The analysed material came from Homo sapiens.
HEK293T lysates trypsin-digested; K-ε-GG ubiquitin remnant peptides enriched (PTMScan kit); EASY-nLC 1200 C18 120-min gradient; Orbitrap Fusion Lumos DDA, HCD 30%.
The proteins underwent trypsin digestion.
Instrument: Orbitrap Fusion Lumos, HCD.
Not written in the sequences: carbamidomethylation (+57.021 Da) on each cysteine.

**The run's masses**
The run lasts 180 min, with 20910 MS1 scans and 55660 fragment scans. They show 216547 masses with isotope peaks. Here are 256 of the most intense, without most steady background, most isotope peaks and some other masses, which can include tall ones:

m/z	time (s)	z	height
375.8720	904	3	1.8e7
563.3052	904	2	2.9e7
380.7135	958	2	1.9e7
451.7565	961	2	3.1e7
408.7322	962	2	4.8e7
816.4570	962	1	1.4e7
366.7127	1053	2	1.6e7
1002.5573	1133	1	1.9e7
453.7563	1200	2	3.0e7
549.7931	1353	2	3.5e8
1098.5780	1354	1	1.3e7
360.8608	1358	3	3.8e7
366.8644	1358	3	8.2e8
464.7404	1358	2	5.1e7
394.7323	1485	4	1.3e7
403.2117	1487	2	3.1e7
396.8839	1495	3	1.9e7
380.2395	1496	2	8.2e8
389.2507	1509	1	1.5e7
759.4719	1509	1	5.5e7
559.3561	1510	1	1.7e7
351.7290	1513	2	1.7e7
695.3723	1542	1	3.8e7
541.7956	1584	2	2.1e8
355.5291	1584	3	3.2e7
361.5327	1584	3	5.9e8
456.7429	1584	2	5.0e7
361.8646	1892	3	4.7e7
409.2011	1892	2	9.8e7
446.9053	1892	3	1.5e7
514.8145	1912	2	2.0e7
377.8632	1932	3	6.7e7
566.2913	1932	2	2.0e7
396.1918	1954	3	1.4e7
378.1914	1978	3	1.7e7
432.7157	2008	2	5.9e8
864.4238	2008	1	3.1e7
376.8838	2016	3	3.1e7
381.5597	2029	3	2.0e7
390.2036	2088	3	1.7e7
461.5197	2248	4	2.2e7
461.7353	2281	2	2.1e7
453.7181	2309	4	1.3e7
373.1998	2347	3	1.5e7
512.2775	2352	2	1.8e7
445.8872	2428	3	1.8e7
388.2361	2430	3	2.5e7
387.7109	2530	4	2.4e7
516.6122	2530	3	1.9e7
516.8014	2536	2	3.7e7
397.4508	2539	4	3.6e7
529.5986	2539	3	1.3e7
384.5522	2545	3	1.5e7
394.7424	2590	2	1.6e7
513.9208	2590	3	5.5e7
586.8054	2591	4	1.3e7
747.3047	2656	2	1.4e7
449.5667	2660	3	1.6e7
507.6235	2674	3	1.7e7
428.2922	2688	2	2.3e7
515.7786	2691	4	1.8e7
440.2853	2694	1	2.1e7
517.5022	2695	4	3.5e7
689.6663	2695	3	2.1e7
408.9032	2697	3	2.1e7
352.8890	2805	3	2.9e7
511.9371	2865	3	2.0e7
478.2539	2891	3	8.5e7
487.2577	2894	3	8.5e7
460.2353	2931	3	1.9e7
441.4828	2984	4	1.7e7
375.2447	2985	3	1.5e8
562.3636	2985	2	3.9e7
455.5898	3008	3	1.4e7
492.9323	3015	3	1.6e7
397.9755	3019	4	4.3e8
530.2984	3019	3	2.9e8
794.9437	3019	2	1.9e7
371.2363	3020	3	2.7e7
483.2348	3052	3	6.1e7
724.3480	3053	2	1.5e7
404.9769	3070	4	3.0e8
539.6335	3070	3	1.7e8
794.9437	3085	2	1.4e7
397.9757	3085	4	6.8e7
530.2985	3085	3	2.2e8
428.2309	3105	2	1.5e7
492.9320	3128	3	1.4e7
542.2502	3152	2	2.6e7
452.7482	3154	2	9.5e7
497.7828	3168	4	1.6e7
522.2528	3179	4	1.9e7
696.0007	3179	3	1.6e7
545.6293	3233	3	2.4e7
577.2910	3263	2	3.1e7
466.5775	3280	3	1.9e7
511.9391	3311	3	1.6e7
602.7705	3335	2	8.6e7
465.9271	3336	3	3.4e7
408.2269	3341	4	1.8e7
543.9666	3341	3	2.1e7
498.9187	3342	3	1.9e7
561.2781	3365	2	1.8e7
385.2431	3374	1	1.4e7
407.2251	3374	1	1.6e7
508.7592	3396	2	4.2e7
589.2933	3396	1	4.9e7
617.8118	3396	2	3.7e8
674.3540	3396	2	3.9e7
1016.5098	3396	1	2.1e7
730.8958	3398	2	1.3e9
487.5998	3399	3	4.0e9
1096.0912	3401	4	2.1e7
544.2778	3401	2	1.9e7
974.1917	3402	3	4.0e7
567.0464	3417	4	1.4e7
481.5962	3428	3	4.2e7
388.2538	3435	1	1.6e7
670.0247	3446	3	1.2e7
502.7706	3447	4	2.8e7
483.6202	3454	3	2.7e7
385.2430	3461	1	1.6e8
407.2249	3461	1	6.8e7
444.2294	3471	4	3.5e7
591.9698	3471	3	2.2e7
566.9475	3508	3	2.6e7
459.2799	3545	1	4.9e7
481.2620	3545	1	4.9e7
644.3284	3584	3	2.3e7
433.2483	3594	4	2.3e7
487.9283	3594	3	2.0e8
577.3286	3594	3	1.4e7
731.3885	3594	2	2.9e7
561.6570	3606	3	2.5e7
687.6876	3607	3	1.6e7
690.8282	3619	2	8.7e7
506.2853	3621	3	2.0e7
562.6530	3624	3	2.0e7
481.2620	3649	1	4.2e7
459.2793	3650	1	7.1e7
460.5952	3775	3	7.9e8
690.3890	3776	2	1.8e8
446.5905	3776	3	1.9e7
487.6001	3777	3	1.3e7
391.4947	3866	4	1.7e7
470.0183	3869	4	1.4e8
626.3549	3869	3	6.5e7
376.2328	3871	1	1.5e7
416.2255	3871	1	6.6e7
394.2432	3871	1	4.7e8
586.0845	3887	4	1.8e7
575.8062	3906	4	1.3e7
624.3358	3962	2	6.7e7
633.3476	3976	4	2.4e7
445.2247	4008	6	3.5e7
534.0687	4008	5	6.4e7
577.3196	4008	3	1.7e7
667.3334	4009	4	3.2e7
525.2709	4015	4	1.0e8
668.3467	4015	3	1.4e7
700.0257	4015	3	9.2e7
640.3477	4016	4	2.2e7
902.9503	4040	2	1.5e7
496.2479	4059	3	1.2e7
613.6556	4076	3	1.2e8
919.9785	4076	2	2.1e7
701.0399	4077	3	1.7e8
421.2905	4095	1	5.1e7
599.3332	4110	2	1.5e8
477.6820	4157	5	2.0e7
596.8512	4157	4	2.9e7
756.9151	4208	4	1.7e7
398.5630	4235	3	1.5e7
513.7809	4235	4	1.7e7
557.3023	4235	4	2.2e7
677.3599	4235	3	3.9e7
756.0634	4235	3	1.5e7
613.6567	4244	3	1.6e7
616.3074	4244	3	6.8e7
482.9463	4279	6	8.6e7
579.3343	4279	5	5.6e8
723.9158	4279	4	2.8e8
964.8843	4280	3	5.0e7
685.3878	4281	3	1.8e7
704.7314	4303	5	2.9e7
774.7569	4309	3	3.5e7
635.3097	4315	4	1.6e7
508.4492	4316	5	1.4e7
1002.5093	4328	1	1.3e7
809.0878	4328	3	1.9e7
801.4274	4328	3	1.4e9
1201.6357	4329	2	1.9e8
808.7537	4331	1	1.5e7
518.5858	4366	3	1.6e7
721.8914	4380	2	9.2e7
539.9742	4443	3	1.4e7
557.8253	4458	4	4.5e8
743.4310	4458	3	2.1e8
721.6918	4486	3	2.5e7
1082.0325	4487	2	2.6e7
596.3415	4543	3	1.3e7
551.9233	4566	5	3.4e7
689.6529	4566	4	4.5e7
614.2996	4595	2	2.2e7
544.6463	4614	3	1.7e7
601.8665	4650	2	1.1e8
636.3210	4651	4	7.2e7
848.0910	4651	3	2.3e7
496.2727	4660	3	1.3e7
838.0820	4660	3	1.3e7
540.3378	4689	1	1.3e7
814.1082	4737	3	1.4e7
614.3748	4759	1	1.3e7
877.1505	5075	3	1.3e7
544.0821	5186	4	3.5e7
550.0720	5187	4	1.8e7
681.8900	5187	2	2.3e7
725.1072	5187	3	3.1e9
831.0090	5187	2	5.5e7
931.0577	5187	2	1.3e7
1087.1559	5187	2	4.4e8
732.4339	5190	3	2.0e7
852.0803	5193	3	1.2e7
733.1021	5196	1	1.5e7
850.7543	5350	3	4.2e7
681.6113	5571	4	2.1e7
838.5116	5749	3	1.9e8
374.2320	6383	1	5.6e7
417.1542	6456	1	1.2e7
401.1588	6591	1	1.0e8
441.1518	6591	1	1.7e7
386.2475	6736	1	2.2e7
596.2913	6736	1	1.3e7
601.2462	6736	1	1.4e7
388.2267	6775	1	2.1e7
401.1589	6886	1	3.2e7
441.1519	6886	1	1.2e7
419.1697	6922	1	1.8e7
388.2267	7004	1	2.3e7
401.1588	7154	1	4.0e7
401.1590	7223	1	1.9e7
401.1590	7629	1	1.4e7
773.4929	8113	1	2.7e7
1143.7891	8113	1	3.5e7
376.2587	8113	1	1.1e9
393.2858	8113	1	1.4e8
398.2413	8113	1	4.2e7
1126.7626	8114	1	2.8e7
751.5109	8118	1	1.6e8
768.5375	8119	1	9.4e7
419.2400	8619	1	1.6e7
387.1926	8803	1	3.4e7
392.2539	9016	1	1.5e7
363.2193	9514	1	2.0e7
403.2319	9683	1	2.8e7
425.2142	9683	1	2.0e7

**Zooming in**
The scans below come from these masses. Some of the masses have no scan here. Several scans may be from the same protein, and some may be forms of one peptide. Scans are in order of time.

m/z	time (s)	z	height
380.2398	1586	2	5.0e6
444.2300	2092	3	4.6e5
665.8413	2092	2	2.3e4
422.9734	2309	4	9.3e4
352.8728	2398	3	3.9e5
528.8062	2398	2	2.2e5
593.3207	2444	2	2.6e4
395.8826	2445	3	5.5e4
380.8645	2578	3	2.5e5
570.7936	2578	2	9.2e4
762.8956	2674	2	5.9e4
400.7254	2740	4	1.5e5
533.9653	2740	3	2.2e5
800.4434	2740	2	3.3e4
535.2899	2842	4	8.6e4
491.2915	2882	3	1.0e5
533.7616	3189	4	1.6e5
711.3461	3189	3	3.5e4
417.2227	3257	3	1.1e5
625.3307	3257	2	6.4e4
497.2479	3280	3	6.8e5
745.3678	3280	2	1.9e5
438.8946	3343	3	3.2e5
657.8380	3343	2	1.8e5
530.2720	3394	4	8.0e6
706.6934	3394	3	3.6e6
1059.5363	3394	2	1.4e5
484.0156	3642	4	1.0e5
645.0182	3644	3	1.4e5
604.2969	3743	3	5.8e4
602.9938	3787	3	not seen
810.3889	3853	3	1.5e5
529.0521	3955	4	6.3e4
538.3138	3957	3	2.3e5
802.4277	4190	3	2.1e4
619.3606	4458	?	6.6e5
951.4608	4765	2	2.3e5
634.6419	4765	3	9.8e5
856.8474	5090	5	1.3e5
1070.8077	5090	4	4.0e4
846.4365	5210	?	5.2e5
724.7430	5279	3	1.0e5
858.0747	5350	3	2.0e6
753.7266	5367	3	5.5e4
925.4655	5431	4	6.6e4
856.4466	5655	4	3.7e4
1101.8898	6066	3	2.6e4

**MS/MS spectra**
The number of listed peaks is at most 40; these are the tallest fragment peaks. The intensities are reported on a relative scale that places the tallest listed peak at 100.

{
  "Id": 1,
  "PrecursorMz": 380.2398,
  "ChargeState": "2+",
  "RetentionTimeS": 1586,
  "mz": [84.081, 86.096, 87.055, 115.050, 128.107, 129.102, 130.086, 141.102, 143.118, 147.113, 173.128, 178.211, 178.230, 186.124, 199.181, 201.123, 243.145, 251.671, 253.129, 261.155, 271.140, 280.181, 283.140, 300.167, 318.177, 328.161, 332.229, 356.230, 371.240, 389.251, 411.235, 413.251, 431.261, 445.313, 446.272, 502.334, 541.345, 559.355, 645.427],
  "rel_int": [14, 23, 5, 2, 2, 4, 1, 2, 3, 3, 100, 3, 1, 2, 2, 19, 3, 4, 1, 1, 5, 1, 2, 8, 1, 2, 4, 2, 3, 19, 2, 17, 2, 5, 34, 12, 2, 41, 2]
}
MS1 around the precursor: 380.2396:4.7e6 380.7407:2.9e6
Candidate peptides: {"SILGNKK": "55%"}
Labelled peaks: y1 = 147.11, y3 = 389.25, y4 = 446.27, y5 = 559.36, y5 2+ = 280.18, b2 = 201.12, y1-H2O = 129.10, y1-NH3 = 130.09, y3-H2O = 371.24, a2 = 173.13, NK internal = 243.15, GNK internal = 300.17, LGNK internal = 413.25, Imm-K-NH3 = 84.08, Imm-L/I = 86.10, Imm-N = 87.06

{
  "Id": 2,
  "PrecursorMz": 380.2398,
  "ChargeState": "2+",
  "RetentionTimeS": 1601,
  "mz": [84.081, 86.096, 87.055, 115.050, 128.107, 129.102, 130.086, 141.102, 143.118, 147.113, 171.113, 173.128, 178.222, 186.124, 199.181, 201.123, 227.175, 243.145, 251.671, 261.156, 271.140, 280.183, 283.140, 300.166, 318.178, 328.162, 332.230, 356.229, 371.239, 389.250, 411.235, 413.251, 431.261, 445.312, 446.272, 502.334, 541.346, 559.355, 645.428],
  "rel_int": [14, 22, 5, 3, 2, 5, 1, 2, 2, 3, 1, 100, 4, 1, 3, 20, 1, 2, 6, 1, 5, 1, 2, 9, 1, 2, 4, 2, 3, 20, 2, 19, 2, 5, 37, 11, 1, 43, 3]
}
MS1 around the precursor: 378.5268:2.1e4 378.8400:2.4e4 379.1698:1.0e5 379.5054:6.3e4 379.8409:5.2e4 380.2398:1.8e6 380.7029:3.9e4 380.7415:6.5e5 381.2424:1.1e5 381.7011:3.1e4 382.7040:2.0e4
Candidate peptides: {"SILGNKK": "60%"}
Labelled peaks: y1 = 147.11, y3 = 389.25, y4 = 446.27, y5 = 559.36, y5 2+ = 280.18, b2 = 201.12, y1-H2O = 129.10, y1-NH3 = 130.09, y3-H2O = 371.24, a2 = 173.13, LG-CO internal = 143.12, LG internal = 171.11, IL-CO internal = 199.18, IL internal = 227.18, NK internal = 243.15, GNK internal = 300.17, LGNK internal = 413.25, Imm-K-NH3 = 84.08, Imm-L/I = 86.10, Imm-N = 87.06

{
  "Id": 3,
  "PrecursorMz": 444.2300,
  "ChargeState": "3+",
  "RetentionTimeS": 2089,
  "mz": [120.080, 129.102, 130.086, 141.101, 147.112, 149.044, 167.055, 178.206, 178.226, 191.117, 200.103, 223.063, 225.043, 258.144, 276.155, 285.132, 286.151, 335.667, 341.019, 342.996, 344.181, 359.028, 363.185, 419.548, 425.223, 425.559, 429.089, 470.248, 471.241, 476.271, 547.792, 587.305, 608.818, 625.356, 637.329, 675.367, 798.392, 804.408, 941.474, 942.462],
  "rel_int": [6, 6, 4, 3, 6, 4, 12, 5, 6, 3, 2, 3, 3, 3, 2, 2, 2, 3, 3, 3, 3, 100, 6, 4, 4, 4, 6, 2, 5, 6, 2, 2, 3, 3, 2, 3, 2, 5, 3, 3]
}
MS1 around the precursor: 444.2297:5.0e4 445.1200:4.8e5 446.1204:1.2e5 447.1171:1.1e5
Candidate peptides: {"K[GG]FHEAQLSEK": "99%"}
Labelled peaks: y1 = 147.11, y2 = 276.16, y3 = 363.19, y4 = 476.27, y6 = 675.37, y7 = 804.41, y8 = 941.47, y8 2+ = 471.24, y1-H2O = 129.10, y1-NH3 = 130.09, y2-H2O = 258.14, y5-NH3 = 587.31, Imm-F = 120.08

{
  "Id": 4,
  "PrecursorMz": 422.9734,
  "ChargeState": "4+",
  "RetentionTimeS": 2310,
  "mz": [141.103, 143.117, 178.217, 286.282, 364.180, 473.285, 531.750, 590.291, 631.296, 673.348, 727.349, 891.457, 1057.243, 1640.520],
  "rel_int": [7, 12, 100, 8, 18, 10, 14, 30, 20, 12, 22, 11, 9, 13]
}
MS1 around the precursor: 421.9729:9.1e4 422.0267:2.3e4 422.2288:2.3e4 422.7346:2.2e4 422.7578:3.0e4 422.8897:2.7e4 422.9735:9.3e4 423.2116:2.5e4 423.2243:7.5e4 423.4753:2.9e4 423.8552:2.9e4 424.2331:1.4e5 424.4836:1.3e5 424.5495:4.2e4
Candidate peptides: {"LTK[GG]AVATYHANTER": "60%"}
Labelled peaks: y5 = 590.29, y6 = 727.35, y6 2+ = 364.18, y9 2+ = 531.75

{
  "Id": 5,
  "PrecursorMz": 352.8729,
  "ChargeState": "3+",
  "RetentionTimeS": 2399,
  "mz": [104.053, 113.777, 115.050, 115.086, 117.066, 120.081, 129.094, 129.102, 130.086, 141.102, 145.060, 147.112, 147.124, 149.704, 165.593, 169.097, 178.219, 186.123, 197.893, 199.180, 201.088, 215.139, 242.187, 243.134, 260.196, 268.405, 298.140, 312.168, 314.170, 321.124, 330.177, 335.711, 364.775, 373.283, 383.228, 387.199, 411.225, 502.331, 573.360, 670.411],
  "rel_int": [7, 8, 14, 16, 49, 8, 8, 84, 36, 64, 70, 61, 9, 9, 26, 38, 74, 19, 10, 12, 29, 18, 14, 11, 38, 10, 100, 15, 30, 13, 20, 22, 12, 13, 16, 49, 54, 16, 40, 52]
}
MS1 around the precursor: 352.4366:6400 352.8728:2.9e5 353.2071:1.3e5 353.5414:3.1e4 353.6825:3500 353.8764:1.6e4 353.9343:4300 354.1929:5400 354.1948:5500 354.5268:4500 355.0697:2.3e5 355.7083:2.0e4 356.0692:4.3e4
Candidate peptides: {"SGK[GG]PAELLK": "99%"}
Labelled peaks: y1 = 147.11, y2 = 260.20, y3 = 373.28, y4 = 502.33, y5 = 573.36, y6 = 670.41, y6 2+ = 335.71, b2 = 145.06, b3 = 387.20, y1-H2O = 129.10, y1-NH3 = 130.09, y2-H2O = 242.19, a2 = 117.07, PAE internal = 298.14, AEL internal = 314.17, PAEL internal = 411.23

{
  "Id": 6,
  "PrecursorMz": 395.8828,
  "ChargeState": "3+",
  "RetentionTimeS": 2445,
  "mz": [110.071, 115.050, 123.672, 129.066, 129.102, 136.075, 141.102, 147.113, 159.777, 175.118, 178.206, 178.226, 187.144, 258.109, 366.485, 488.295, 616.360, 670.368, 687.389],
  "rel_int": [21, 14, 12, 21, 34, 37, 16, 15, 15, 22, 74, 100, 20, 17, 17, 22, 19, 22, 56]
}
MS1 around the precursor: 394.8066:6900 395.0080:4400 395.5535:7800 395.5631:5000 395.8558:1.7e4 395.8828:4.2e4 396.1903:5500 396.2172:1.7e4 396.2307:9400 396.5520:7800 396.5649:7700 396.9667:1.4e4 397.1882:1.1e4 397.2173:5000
Candidate peptides: {"GAADAIAQAK[GG]R": "99%"}
Labelled peaks: y1 = 175.12, y3 = 488.30, y4 = 616.36, y5 = 687.39, b2 = 129.07, y5-NH3 = 670.37, AAD internal = 258.11

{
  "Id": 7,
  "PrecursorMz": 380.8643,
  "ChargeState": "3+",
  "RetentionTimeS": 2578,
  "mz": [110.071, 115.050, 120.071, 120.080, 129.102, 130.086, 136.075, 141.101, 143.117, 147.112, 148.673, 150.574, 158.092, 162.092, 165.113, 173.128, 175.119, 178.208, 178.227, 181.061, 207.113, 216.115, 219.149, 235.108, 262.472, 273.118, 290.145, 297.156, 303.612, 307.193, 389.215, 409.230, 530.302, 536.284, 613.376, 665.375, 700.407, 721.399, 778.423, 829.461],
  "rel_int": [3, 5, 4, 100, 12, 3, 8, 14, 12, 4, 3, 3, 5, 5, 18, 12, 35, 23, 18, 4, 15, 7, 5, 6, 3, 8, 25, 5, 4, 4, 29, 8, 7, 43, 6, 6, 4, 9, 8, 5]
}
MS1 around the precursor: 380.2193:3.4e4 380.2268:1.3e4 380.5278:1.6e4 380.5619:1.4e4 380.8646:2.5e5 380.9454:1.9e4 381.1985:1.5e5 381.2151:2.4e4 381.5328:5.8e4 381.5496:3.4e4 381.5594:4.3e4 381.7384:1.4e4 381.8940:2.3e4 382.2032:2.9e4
Candidate peptides: {"FSQK[GG]FVDR": "99%"}
Labelled peaks: y1 = 175.12, y2 = 290.15, y3 = 389.22, y4 = 536.28, y5 = 778.42, b2 = 235.11, y1-NH3 = 158.09, y2-NH3 = 273.12, a2 = 207.11, Imm-F = 120.08

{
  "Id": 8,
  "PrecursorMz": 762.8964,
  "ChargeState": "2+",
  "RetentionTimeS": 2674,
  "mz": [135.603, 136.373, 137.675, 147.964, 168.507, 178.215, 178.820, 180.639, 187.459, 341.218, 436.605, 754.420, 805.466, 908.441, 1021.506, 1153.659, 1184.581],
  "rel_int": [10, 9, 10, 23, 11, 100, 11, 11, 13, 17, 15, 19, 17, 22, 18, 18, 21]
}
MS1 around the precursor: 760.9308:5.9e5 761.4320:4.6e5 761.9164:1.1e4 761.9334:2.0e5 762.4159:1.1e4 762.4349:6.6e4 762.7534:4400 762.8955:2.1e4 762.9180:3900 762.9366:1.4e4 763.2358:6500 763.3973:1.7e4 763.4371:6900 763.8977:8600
Candidate peptides: {"VIQYLTSNK[GG]CGK": "75%", "VIQYLTSNKCGK[GG]": "15%"}
The fragments leave the site open.
Labelled peaks, assuming the first: y7 = 908.44, y8 = 1021.51, y9 = 1184.58, b3 = 341.22

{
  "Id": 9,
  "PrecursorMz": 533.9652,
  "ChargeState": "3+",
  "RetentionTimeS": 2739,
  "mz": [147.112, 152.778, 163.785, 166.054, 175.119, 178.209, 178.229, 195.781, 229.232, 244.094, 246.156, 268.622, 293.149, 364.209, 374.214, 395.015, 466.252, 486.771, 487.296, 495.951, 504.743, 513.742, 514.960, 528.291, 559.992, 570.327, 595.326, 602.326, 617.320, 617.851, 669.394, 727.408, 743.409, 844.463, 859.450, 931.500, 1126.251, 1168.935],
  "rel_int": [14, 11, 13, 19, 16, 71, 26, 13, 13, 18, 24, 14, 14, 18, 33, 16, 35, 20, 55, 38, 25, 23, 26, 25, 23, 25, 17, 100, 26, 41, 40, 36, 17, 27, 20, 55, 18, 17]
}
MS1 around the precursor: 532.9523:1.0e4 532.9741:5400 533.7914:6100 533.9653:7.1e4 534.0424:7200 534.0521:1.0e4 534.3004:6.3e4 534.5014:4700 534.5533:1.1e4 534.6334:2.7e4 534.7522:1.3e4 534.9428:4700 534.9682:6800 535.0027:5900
Candidate peptides: {"KAALEGVSK[GG]DLQAR": "99%"}
Labelled peaks: y1 = 175.12, y2 = 246.16, y3 = 374.21, y4 = 487.30, y5 = 602.33, y6 = 844.46, y7 = 931.50, y7 2+ = 466.25, b6 = 570.33, b7 = 669.39, prec-NH3 3+ = 528.29

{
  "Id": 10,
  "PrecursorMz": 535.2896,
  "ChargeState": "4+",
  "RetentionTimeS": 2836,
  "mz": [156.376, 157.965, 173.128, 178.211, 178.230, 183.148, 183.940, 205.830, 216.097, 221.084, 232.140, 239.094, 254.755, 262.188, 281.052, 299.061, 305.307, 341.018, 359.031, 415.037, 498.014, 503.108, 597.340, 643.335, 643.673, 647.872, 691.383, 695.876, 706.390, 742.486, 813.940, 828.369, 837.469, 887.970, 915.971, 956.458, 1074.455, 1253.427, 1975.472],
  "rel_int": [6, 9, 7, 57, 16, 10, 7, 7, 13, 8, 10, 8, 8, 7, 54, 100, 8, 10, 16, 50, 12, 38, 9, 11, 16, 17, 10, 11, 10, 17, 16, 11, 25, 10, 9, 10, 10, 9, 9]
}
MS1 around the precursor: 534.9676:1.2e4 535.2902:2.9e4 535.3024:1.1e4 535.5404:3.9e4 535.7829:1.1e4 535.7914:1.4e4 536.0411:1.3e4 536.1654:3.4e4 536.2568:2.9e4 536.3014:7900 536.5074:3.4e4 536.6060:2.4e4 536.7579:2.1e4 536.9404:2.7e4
Candidate peptides: {"LPPGFSASSTVEKPSK[GG]VHR": "90%"}
Labelled peaks: y6 = 837.47, y9 2+ = 597.34, y10 2+ = 647.87, y11 2+ = 691.38, y14 2+ = 813.94, y16 2+ = 915.97, y17 3+ = 643.34, a2 = 183.15, y17 3+ 13C = 643.67

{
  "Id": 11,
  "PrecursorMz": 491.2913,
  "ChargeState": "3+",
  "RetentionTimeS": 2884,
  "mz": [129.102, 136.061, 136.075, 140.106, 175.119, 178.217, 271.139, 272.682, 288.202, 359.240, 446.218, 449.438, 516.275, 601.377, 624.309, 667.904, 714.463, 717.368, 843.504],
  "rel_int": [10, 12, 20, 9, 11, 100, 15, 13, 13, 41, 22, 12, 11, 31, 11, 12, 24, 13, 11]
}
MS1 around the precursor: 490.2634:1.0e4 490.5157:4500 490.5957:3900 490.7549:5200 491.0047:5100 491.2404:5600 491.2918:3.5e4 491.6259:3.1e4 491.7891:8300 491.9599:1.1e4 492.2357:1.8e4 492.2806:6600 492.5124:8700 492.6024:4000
Candidate peptides: {"TK[GG]ATIELK[GG]ALR": "85%"}
Labelled peaks: y1 = 175.12, y2 = 288.20, y3 = 359.24, y4 = 601.38, y5 = 714.46, y6 = 843.50, b4 = 516.28

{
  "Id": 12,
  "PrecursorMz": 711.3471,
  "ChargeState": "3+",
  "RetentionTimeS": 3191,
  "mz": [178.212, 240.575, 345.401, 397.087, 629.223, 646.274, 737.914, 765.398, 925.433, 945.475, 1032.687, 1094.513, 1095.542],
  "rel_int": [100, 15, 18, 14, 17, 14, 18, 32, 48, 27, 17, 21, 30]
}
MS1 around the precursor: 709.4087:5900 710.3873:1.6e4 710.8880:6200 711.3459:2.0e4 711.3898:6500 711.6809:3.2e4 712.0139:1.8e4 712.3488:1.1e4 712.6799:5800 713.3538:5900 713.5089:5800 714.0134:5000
Candidate peptides: {"GGQGPRPNICGICGK[GG]SFGR": "90%"}
Labelled peaks: y6 = 765.40, y7 = 925.43, y9 = 1095.54, y16 2+ = 945.48, b11 = 1094.51

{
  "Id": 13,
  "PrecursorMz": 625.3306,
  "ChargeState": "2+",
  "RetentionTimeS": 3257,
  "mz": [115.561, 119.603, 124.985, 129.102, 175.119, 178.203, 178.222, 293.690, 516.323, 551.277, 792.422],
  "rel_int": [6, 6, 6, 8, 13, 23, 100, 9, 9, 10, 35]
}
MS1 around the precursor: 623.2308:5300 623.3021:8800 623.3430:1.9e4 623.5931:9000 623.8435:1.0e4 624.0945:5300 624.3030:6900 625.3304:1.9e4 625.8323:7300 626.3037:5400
Candidate peptides: {"ASGK[GG]FELLDR": "90%"}
Labelled peaks: y1 = 175.12, y4 = 516.32, y6 = 792.42

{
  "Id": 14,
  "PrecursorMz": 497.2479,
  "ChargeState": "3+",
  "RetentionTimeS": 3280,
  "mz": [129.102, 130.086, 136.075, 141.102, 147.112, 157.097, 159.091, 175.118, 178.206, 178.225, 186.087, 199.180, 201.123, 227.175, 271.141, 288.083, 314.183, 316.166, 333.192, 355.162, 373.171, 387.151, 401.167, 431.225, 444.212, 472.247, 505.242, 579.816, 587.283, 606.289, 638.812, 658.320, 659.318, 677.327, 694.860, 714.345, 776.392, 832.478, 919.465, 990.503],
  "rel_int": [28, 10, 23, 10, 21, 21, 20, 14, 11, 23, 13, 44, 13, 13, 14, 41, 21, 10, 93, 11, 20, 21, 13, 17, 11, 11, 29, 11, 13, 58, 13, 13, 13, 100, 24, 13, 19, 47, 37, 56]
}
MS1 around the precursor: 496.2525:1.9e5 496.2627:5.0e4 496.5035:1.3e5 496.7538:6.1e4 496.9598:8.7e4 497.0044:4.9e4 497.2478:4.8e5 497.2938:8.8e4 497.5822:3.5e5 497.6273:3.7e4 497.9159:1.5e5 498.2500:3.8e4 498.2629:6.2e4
Candidate peptides: {"VGDDIAK[GG]ATGDWK": "99%"}
Labelled peaks: y1 = 147.11, y2 = 333.19, y4 = 505.24, y5 = 606.29, y6 = 677.33, y7 = 919.47, y8 = 990.50, b2 = 157.10, b4 = 387.15, y1-NH3 = 130.09, y2-NH3 = 316.17, y6-H2O = 659.32, y11-H2O 2+ = 658.32, a2 = 129.10, GDD internal = 288.08, AK[GG] internal = 314.18, GDDI internal = 401.17, Imm-W = 159.09

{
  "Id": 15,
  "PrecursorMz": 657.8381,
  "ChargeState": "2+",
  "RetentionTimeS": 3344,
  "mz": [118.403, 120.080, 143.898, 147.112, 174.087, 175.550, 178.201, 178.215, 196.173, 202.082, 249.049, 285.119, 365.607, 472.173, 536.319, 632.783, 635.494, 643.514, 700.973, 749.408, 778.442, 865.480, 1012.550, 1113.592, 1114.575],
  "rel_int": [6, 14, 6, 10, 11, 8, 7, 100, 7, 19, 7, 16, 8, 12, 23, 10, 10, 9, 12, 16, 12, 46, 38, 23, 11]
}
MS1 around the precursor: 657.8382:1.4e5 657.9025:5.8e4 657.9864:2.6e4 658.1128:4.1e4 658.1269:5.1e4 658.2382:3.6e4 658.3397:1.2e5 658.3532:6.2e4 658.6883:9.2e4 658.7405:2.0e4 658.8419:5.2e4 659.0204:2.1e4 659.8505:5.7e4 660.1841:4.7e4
Candidate peptides: {"NSTFSEIFK[GG]K": "90%", "NSTFSEIFKK[GG]": "10%"}
The fragments leave the site open.
Labelled peaks, assuming the first: y1 = 147.11, y3 = 536.32, y5 = 778.44, y6 = 865.48, y7 = 1012.55, y8 = 1113.59, b2 = 202.08, b3-H2O = 285.12, a2 = 174.09, Imm-F = 120.08

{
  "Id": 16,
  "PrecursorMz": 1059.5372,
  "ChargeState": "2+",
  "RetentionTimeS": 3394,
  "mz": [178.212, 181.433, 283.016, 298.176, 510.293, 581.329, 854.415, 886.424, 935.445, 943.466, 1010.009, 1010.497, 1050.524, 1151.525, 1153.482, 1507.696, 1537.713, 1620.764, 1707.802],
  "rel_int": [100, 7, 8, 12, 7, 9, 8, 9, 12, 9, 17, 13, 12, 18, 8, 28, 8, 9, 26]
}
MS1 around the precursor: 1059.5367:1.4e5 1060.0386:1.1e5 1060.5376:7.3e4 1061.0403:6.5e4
Candidate peptides: {"VPTISINK[GG]TDGCHAYLSK": "99%"}
Labelled peaks: y4 = 510.29, y5 = 581.33, y8 = 935.45, y10 = 1151.53, y12 = 1507.70, y13 = 1620.76, y14 = 1707.80, y14 2+ = 854.42, y17 2+ = 1010.01, b3 = 298.18, b13 = 1537.71, b15 2+ = 886.42, prec-H2O 2+ = 1050.52

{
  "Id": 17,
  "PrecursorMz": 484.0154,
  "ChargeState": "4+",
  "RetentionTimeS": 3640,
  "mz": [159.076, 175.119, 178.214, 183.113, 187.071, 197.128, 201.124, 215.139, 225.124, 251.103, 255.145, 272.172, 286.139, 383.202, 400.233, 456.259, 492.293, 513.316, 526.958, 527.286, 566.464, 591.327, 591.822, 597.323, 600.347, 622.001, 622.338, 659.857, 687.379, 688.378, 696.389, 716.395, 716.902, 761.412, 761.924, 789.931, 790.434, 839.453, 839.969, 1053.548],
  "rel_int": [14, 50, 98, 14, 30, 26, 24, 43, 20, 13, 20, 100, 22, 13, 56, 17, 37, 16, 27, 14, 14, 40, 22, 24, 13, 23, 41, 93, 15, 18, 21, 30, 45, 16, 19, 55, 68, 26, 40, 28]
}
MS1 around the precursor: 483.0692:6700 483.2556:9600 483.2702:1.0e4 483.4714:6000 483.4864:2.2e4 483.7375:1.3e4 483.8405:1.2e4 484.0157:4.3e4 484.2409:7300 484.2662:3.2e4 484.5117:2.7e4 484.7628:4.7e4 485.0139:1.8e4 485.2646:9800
Candidate peptides: {"EIEVKK[GG]EYLSSLQPR": "45%", "EIEVK[GG]KEYLSSLQPR": "40%"}
The fragments leave the site open.
Labelled peaks, assuming the first: y1 = 175.12, y2 = 272.17, y3 = 400.23, y4 = 513.32, y5 = 600.35, y6 = 687.38, y2-NH3 = 255.15, y3-NH3 = 383.20, b2-H2O = 225.12, a2 = 215.14

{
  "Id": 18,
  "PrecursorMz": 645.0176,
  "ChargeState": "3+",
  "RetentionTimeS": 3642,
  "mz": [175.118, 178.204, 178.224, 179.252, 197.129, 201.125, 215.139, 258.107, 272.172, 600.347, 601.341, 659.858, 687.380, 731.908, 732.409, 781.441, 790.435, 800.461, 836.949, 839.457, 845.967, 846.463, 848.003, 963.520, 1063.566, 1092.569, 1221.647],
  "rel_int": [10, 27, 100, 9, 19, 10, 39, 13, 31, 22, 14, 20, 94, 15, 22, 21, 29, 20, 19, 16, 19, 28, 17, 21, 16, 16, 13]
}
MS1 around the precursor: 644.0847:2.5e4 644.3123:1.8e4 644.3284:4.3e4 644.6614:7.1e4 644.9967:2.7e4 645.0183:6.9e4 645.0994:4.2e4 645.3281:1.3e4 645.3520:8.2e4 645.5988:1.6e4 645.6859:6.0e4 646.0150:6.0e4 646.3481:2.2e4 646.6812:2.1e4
Candidate peptides: {"EIEVK[GG]KEYLSSLQPR": "50%", "EIEVKK[GG]EYLSSLQPR": "45%"}
The fragments leave the site open.
Labelled peaks, assuming the first: y1 = 175.12, y2 = 272.17, y5 = 600.35, y6 = 687.38, y7 = 800.46, y8 = 963.52, y9 = 1092.57, y11 2+ = 731.91, y12 2+ = 781.44, y13 2+ = 845.97, y13-H2O 2+ = 836.95, a2 = 215.14, LS internal = 201.13, y11 2+ 13C = 732.41, y13 2+ 13C = 846.46

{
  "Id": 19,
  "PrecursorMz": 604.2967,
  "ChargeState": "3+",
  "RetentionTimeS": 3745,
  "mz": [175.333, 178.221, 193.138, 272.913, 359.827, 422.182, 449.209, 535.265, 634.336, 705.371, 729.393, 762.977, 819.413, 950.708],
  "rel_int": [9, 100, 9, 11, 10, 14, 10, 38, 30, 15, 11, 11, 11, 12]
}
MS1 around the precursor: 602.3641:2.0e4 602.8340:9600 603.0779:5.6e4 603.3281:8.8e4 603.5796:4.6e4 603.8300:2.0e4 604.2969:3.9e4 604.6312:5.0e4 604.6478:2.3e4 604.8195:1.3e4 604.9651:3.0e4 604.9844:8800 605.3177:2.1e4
Candidate peptides: {"LGTDESK[GG]FNAVLCSR": "90%"}
Labelled peaks: y3 = 422.18, y4 = 535.27, y5 = 634.34, y6 = 705.37, y7 = 819.41

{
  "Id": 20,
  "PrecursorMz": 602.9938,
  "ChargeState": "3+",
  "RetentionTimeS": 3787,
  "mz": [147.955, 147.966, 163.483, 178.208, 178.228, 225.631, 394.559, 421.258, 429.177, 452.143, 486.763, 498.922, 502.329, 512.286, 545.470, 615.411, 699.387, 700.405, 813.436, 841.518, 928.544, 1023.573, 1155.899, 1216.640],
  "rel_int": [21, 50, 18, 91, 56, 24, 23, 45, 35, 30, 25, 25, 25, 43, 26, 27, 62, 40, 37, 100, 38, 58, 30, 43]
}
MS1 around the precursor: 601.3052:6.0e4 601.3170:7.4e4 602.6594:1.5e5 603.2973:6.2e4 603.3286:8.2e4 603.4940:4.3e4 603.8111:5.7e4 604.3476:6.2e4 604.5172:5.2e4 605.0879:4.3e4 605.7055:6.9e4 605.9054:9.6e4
Candidate peptides: {"EAYTLQATSPEIK[GG]LK at M+1": "60%", "EAYTLQATSPEIKLK[GG] at M+1": "30%"}
The fragments leave the site open.
Labelled peaks, assuming the first: y3 = 502.33, y4 = 615.41, y6 = 841.52, y6 2+ = 421.26, y7 = 928.54

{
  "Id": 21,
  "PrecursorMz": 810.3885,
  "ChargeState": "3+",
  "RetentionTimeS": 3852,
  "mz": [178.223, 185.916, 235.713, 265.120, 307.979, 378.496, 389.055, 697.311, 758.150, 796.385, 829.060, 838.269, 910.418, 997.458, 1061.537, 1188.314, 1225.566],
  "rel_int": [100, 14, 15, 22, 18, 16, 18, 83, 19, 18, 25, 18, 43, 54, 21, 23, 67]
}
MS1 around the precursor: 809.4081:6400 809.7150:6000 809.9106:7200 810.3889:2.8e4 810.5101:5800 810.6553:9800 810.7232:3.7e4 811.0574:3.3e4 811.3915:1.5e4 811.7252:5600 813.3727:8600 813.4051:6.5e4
Candidate peptides: {"EYQK[GG]ISNQVDLSNVCAQYR": "90%"}
Labelled peaks: y5 = 697.31, y6 = 796.39, y7 = 910.42, y8 = 997.46, y10 = 1225.57, a2 = 265.12

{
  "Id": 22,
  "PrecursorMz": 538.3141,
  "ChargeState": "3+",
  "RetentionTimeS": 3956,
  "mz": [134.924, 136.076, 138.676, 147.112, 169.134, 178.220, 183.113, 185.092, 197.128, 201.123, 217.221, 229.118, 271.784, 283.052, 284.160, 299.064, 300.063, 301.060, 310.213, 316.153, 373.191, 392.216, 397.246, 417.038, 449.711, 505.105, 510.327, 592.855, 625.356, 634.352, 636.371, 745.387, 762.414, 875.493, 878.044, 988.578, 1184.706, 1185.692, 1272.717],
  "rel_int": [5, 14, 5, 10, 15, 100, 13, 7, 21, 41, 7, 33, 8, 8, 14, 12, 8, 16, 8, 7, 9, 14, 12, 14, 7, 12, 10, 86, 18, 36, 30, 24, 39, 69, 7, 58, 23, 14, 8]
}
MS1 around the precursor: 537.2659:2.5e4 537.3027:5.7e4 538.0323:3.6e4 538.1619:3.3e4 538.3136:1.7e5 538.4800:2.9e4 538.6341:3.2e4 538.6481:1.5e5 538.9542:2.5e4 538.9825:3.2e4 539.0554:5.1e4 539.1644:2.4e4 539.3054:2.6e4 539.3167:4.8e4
Candidate peptides: {"IDISPVLLQK[GG]GSTK": "99%"}
Labelled peaks: y1 = 147.11, y4 = 392.22, y5 = 634.35, y6 = 762.41, y7 = 875.49, y8 = 988.58, y10 = 1184.71, y10 2+ = 592.86, y11 2+ = 636.37, b2 = 229.12, b6 = 625.36, y6-NH3 = 745.39, y6-NH3 2+ = 373.19, a2 = 201.12, PV-CO internal = 169.13, SP internal = 185.09, PV internal = 197.13, SPV internal = 284.16, PVL internal = 310.21, DIS internal = 316.15, ISPV internal = 397.25

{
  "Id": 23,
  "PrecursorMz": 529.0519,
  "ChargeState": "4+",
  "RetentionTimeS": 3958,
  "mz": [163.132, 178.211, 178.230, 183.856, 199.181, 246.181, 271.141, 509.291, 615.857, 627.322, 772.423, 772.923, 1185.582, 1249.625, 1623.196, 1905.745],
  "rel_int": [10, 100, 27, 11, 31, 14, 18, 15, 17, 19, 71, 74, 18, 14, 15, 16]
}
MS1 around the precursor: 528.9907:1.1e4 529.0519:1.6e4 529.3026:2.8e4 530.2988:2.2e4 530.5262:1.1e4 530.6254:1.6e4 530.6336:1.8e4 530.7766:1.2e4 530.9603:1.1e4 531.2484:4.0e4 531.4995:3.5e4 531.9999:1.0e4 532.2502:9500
Candidate peptides: {"LITK[GG]PSEGTTLRVEDLVK": "60%"}
Labelled peaks: y2 = 246.18, y11 2+ = 615.86, y14 2+ = 772.42, a2 = 199.18, y14 2+ 13C = 772.92

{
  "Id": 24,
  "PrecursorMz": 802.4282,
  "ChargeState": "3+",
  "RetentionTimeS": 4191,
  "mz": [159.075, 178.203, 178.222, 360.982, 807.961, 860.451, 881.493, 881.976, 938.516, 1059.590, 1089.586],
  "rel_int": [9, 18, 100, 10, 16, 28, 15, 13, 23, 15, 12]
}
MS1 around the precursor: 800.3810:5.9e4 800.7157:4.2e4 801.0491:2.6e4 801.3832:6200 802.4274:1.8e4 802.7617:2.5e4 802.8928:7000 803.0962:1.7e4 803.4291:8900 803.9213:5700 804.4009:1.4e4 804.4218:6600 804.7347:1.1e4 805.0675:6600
Candidate peptides: {"TGEEINFGK[GG]LITKPSEGTTLR": "85%"}
Labelled peaks: y8 = 860.45, y10 = 1089.59, y14 2+ = 807.96, y15 2+ = 881.49, y16 2+ = 938.52, b2 = 159.08

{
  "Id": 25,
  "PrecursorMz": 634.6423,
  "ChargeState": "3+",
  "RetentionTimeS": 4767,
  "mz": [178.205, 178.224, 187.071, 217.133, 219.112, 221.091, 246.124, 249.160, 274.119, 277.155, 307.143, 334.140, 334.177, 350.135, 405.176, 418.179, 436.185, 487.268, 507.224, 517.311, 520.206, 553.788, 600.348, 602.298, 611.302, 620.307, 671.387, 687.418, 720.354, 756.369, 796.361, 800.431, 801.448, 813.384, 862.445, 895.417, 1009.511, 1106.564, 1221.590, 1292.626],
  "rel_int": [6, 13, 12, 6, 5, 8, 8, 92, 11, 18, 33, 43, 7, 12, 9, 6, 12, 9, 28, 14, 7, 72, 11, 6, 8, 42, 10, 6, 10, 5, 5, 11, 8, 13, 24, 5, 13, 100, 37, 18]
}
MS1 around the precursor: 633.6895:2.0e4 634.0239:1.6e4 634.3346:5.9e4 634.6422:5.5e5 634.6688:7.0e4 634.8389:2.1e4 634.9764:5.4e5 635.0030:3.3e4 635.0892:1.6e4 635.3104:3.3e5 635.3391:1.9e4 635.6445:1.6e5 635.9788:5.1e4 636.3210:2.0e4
Candidate peptides: {"LYGEFADPFK[GG]LAECK": "99%"}
Labelled peaks: y2 = 307.14, y3 = 436.19, y4 = 507.22, y5 = 620.31, y6 = 862.45, y7 = 1009.51, y8 = 1106.56, y8 2+ = 553.79, y9 = 1221.59, y9 2+ = 611.30, y10 = 1292.63, y11 2+ = 720.35, y13 2+ = 813.38, b2 = 277.16, b3 = 334.18, b7 = 796.36, y3-H2O = 418.18, y5-H2O = 602.30, a2 = 249.16, GE internal = 187.07, FA internal = 219.11, YG internal = 221.09, GEF internal = 334.14, YGE internal = 350.14, GEFA internal = 405.18, PFK[GG] internal = 487.27, PFK[GG]L internal = 600.35, PFK[GG]LA internal = 671.39, PFK[GG]LAE internal = 800.43

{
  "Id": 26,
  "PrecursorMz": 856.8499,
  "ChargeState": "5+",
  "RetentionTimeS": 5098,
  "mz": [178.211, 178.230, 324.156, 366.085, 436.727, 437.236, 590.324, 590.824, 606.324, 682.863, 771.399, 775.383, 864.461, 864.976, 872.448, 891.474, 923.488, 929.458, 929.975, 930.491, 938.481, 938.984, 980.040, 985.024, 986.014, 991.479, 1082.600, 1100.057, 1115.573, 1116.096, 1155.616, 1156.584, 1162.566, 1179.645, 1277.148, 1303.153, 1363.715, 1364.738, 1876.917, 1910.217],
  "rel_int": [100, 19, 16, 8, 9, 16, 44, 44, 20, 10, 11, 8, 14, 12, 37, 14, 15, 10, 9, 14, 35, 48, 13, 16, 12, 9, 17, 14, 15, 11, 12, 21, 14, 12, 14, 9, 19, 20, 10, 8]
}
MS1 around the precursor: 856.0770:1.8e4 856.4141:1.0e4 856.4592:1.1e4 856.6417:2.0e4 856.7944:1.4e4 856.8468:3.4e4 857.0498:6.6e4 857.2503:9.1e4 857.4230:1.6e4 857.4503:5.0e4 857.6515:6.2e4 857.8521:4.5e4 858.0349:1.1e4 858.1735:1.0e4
Candidate peptides: {"FVHK[GG]EGLMVGHQPSTLPPELPSGPPGLPSPPLPEEALGTR": "90%"}
Labelled peaks: y7 = 775.38, y8 = 872.45, y8 2+ = 436.73, y10 = 1082.60, y11 = 1179.65, y11 2+ = 590.32, y13 = 1363.72, y17 2+ = 864.46, y20 2+ = 985.02, b9 = 1155.62, b16 2+ = 938.48, b19 2+ = 1100.06, b20 2+ = 1156.58, b20 3+ = 771.40, b23 2+ = 1277.15, b16-H2O 2+ = 929.46, b16-NH3 2+ = 929.98, PPE internal = 324.16, y11 2+ 13C = 590.82, b16 2+ 13C = 938.98

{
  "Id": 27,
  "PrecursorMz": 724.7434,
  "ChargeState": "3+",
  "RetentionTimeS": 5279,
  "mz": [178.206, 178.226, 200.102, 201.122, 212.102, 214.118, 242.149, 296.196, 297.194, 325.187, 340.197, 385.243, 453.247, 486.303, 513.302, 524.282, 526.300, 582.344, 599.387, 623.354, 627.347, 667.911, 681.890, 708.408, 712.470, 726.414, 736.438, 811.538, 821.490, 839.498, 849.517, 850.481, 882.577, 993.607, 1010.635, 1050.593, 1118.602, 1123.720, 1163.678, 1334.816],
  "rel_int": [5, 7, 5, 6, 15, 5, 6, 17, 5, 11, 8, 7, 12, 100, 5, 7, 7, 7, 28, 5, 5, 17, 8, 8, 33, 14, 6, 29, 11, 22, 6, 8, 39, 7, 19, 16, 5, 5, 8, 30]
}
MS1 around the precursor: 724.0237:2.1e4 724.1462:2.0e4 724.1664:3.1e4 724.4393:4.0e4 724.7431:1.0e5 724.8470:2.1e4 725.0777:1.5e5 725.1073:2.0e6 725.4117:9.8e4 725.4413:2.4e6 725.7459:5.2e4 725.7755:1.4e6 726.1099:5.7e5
Candidate peptides: {"AAVIGLTK[GG]SVAADFIQQGIR": "60%"}
Labelled peaks: y9 2+ = 524.28, y10 = 1118.60, b3 = 242.15, b16 2+ = 850.48

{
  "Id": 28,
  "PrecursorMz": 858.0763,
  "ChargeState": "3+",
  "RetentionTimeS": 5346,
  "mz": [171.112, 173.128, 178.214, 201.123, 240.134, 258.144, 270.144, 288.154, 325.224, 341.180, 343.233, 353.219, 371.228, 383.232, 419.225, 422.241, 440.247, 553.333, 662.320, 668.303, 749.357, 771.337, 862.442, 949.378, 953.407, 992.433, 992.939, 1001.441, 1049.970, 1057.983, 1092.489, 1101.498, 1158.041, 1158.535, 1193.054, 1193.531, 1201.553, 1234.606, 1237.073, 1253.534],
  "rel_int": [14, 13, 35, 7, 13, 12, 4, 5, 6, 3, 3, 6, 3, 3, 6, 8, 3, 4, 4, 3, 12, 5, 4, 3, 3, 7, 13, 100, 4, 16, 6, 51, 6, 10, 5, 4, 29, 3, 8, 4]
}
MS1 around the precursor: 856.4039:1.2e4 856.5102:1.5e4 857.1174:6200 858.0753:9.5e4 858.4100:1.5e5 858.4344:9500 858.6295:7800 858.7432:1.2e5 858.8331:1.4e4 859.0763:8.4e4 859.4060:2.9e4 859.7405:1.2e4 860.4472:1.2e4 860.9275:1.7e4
Candidate peptides: {"VAAESCK[GG]ADVVELLLSHADCDR": "60%"}
Labelled peaks: y17 2+ = 1057.98, y18 2+ = 1101.50, y20 2+ = 1201.55, y21 2+ = 1237.07, b2 = 171.11, y20-NH3 2+ = 1193.05

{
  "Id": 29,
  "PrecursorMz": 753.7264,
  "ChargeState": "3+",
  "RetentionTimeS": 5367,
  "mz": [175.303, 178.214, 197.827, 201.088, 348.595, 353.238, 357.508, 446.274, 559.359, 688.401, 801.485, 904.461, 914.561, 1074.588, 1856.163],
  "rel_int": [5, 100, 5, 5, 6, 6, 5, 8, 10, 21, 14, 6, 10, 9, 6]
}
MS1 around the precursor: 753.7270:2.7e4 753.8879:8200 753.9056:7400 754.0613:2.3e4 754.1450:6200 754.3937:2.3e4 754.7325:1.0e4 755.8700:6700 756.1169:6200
Candidate peptides: {"EAIK[GG]GVGTDEACLIEILASR": "90%"}
Labelled peaks: y4 = 446.27, y5 = 559.36, y6 = 688.40, y7 = 801.49, y8 = 914.56, b2 = 201.09

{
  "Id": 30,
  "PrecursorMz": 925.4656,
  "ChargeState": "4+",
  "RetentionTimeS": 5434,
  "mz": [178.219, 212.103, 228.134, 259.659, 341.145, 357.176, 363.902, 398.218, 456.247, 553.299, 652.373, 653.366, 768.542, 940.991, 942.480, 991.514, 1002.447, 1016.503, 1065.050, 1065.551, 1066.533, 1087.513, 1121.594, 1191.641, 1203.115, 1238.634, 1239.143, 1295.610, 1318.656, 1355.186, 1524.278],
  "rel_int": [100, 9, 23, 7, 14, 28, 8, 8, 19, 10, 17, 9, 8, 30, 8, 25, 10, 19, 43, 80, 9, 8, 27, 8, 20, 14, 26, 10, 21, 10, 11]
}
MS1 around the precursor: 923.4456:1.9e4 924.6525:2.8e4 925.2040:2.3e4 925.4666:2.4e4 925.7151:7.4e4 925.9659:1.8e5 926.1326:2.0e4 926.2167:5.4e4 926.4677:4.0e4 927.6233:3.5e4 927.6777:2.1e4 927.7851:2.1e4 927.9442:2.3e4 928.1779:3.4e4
Candidate peptides: {"VQEVPVPNEACAYLFTPEWLQGINK[GG]DRPTGR": "90%"}
Labelled peaks: y15 2+ = 940.99, y16 2+ = 991.51, y17 2+ = 1065.05, y18 2+ = 1121.59, y19 2+ = 1203.12, y20 2+ = 1238.63, y21 2+ = 1318.66, y25 3+ = 1016.50, b2 = 228.13, b3 = 357.18, b4 = 456.25, b5 = 553.30, b6 = 652.37, PN internal = 212.10, PNE internal = 341.15, y17 2+ 13C = 1065.55, y20 2+ 13C = 1239.14

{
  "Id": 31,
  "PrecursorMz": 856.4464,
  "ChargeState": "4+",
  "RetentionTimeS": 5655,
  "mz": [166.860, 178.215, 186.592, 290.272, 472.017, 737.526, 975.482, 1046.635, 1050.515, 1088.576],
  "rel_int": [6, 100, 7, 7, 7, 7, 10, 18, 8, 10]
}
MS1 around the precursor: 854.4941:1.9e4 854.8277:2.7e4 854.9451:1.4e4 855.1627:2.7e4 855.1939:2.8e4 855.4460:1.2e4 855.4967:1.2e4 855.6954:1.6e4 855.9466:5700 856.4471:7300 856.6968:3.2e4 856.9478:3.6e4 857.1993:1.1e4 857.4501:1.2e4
Candidate peptides: {"LLILIHDDLPTELCGFQGAEVLSENDLK[GG]R": "60%"}
Labelled peaks: y7 = 975.48, y8 = 1088.58, b9 = 1046.64

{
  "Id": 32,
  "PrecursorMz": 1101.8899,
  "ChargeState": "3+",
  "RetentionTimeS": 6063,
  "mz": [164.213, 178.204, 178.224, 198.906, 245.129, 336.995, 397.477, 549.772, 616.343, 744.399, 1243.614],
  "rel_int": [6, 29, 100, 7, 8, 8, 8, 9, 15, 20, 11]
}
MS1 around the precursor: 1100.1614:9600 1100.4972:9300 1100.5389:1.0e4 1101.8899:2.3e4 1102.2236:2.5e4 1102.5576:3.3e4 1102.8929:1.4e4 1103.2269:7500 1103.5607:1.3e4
Candidate peptides: {"LMFVNDVNLENSSLEEAVEALK[GG]GAPSGTVR": "60%"}
Labelled peaks: y6 = 616.34, y8 = 744.40, b2 = 245.13

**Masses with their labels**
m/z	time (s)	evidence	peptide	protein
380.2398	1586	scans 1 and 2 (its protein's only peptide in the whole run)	SILGNKK (uncertain)	ZNF132, if the peptide is right (rests on one peptide)
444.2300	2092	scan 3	K[GG]FHEAQLSEK	NUP155
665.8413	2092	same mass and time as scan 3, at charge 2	K[GG]FHEAQLSEK	NUP155
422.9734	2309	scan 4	LTK[GG]AVATYHANTER (uncertain)	SMARCA4, if the peptide is right
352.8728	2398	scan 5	SGK[GG]PAELLK	TKT
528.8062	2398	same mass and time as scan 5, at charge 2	SGK[GG]PAELLK	TKT
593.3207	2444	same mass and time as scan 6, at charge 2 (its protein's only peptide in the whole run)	GAADAIAQAK[GG]R	DPYSL4 (rests on one peptide)
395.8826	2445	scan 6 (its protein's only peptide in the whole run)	GAADAIAQAK[GG]R	DPYSL4 (rests on one peptide)
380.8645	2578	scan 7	FSQK[GG]FVDR	MRE11
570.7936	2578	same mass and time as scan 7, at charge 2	FSQK[GG]FVDR	MRE11
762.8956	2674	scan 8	VIQYLTSNK[GG]CGK (site uncertain)	NVL
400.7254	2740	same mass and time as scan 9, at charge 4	KAALEGVSK[GG]DLQAR	TRIM32
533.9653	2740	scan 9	KAALEGVSK[GG]DLQAR	TRIM32
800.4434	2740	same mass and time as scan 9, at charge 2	KAALEGVSK[GG]DLQAR	TRIM32
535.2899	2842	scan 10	LPPGFSASSTVEKPSK[GG]VHR	NUP155
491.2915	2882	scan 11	TK[GG]ATIELK[GG]ALR	SMARCA4
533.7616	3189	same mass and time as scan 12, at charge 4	GGQGPRPNICGICGK[GG]SFGR	ZNF768
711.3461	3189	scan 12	GGQGPRPNICGICGK[GG]SFGR	ZNF768
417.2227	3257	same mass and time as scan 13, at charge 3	ASGK[GG]FELLDR	SMARCA4 (or a close relative)
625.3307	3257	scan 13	ASGK[GG]FELLDR	SMARCA4 (or a close relative)
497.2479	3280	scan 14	VGDDIAK[GG]ATGDWK	RPL12
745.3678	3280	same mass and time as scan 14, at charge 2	VGDDIAK[GG]ATGDWK	RPL12
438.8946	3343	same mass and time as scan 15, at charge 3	NSTFSEIFK[GG]K (site uncertain)	TKT
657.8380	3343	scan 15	NSTFSEIFK[GG]K (site uncertain)	TKT
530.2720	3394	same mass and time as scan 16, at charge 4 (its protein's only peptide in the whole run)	VPTISINK[GG]TDGCHAYLSK	CAP1 (rests on one peptide)
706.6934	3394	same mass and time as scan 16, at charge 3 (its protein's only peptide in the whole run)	VPTISINK[GG]TDGCHAYLSK	CAP1 (rests on one peptide)
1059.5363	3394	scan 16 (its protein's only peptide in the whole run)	VPTISINK[GG]TDGCHAYLSK	CAP1 (rests on one peptide)
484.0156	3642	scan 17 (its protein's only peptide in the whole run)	EIEVKK[GG]EYLSSLQPR (site uncertain)	THOC5 (rests on one peptide)
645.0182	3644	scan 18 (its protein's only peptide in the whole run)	EIEVK[GG]KEYLSSLQPR (site uncertain)	THOC5 (rests on one peptide)
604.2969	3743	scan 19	LGTDESK[GG]FNAVLCSR	ANXA11
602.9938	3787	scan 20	EAYTLQATSPEIK[GG]LK at M+1 (site uncertain)	ARHGEF40
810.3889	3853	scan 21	EYQK[GG]ISNQVDLSNVCAQYR	NUP155
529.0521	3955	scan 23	LITK[GG]PSEGTTLRVEDLVK (uncertain)	MRE11, if the peptide is right
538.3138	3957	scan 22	IDISPVLLQK[GG]GSTK	MRE11
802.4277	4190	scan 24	TGEEINFGK[GG]LITKPSEGTTLR	MRE11
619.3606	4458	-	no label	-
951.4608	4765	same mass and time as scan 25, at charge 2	LYGEFADPFK[GG]LAECK	NUP155
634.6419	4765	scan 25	LYGEFADPFK[GG]LAECK	NUP155
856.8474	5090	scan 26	FVHK[GG]EGLMVGHQPSTLPPELPSGPPGLPSPPLPEEALGTR	ARHGEF40
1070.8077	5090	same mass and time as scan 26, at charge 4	FVHK[GG]EGLMVGHQPSTLPPELPSGPPGLPSPPLPEEALGTR	ARHGEF40
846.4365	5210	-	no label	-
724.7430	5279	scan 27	AAVIGLTK[GG]SVAADFIQQGIR (uncertain)	BDH2, if the peptide is right
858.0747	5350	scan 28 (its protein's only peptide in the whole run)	VAAESCK[GG]ADVVELLLSHADCDR (uncertain)	FEM1B, if the peptide is right (rests on one peptide)
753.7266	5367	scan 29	EAIK[GG]GVGTDEACLIEILASR	ANXA11
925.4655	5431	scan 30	VQEVPVPNEACAYLFTPEWLQGINK[GG]DRPTGR	ARHGEF40
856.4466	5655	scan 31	LLILIHDDLPTELCGFQGAEVLSENDLK[GG]R (uncertain)	ARHGEF40, if the peptide is right
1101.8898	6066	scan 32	LMFVNDVNLENSSLEEAVEALK[GG]GAPSGTVR (uncertain)	MPDZ, if the peptide is right

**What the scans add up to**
- Scans 3, 10, 21 and 25: 4 peptides of Nuclear pore complex protein Nup155 (NUP155, O75694). These scans cover residues 392-410, 766-775, 903-921 and 1188-1202 of its 1391 residues.
- Scans 5 and 15: 2 peptides of Transketolase (TKT, P29401). These scans cover residues 344-353 and 595-603 of its 623 residues.
- Scans 7, 22 and 24: 3 peptides of Double-strand break repair protein MRE11 (MRE11, P49959). These scans cover residues 162-175, 381-388 and 408-428 of its 708 residues. Scan 23 may belong here too.
- Scans 11 and 13: 2 peptides of SWI/SNF-related matrix-associated actin-dependent regulator of chromatin subfamily A member 4 (SMARCA4, P51532). These scans cover residues 398-408 and 1078-1087 of its 1647 residues. 1 of the peptides could also come from a close relative. Scan 4 may belong here too.
- Scans 19 and 29: 2 peptides of Annexin A11 (ANXA11, P50995). These scans cover residues 283-302 and 372-386 of its 505 residues.
- Scans 20, 26 and 30: 3 peptides of Rho guanine nucleotide exchange factor 40 (ARHGEF40, Q8TER5). These scans cover residues 131-161, 186-225 and 1348-1362 of its 1519 residues. Scan 31 may belong here too.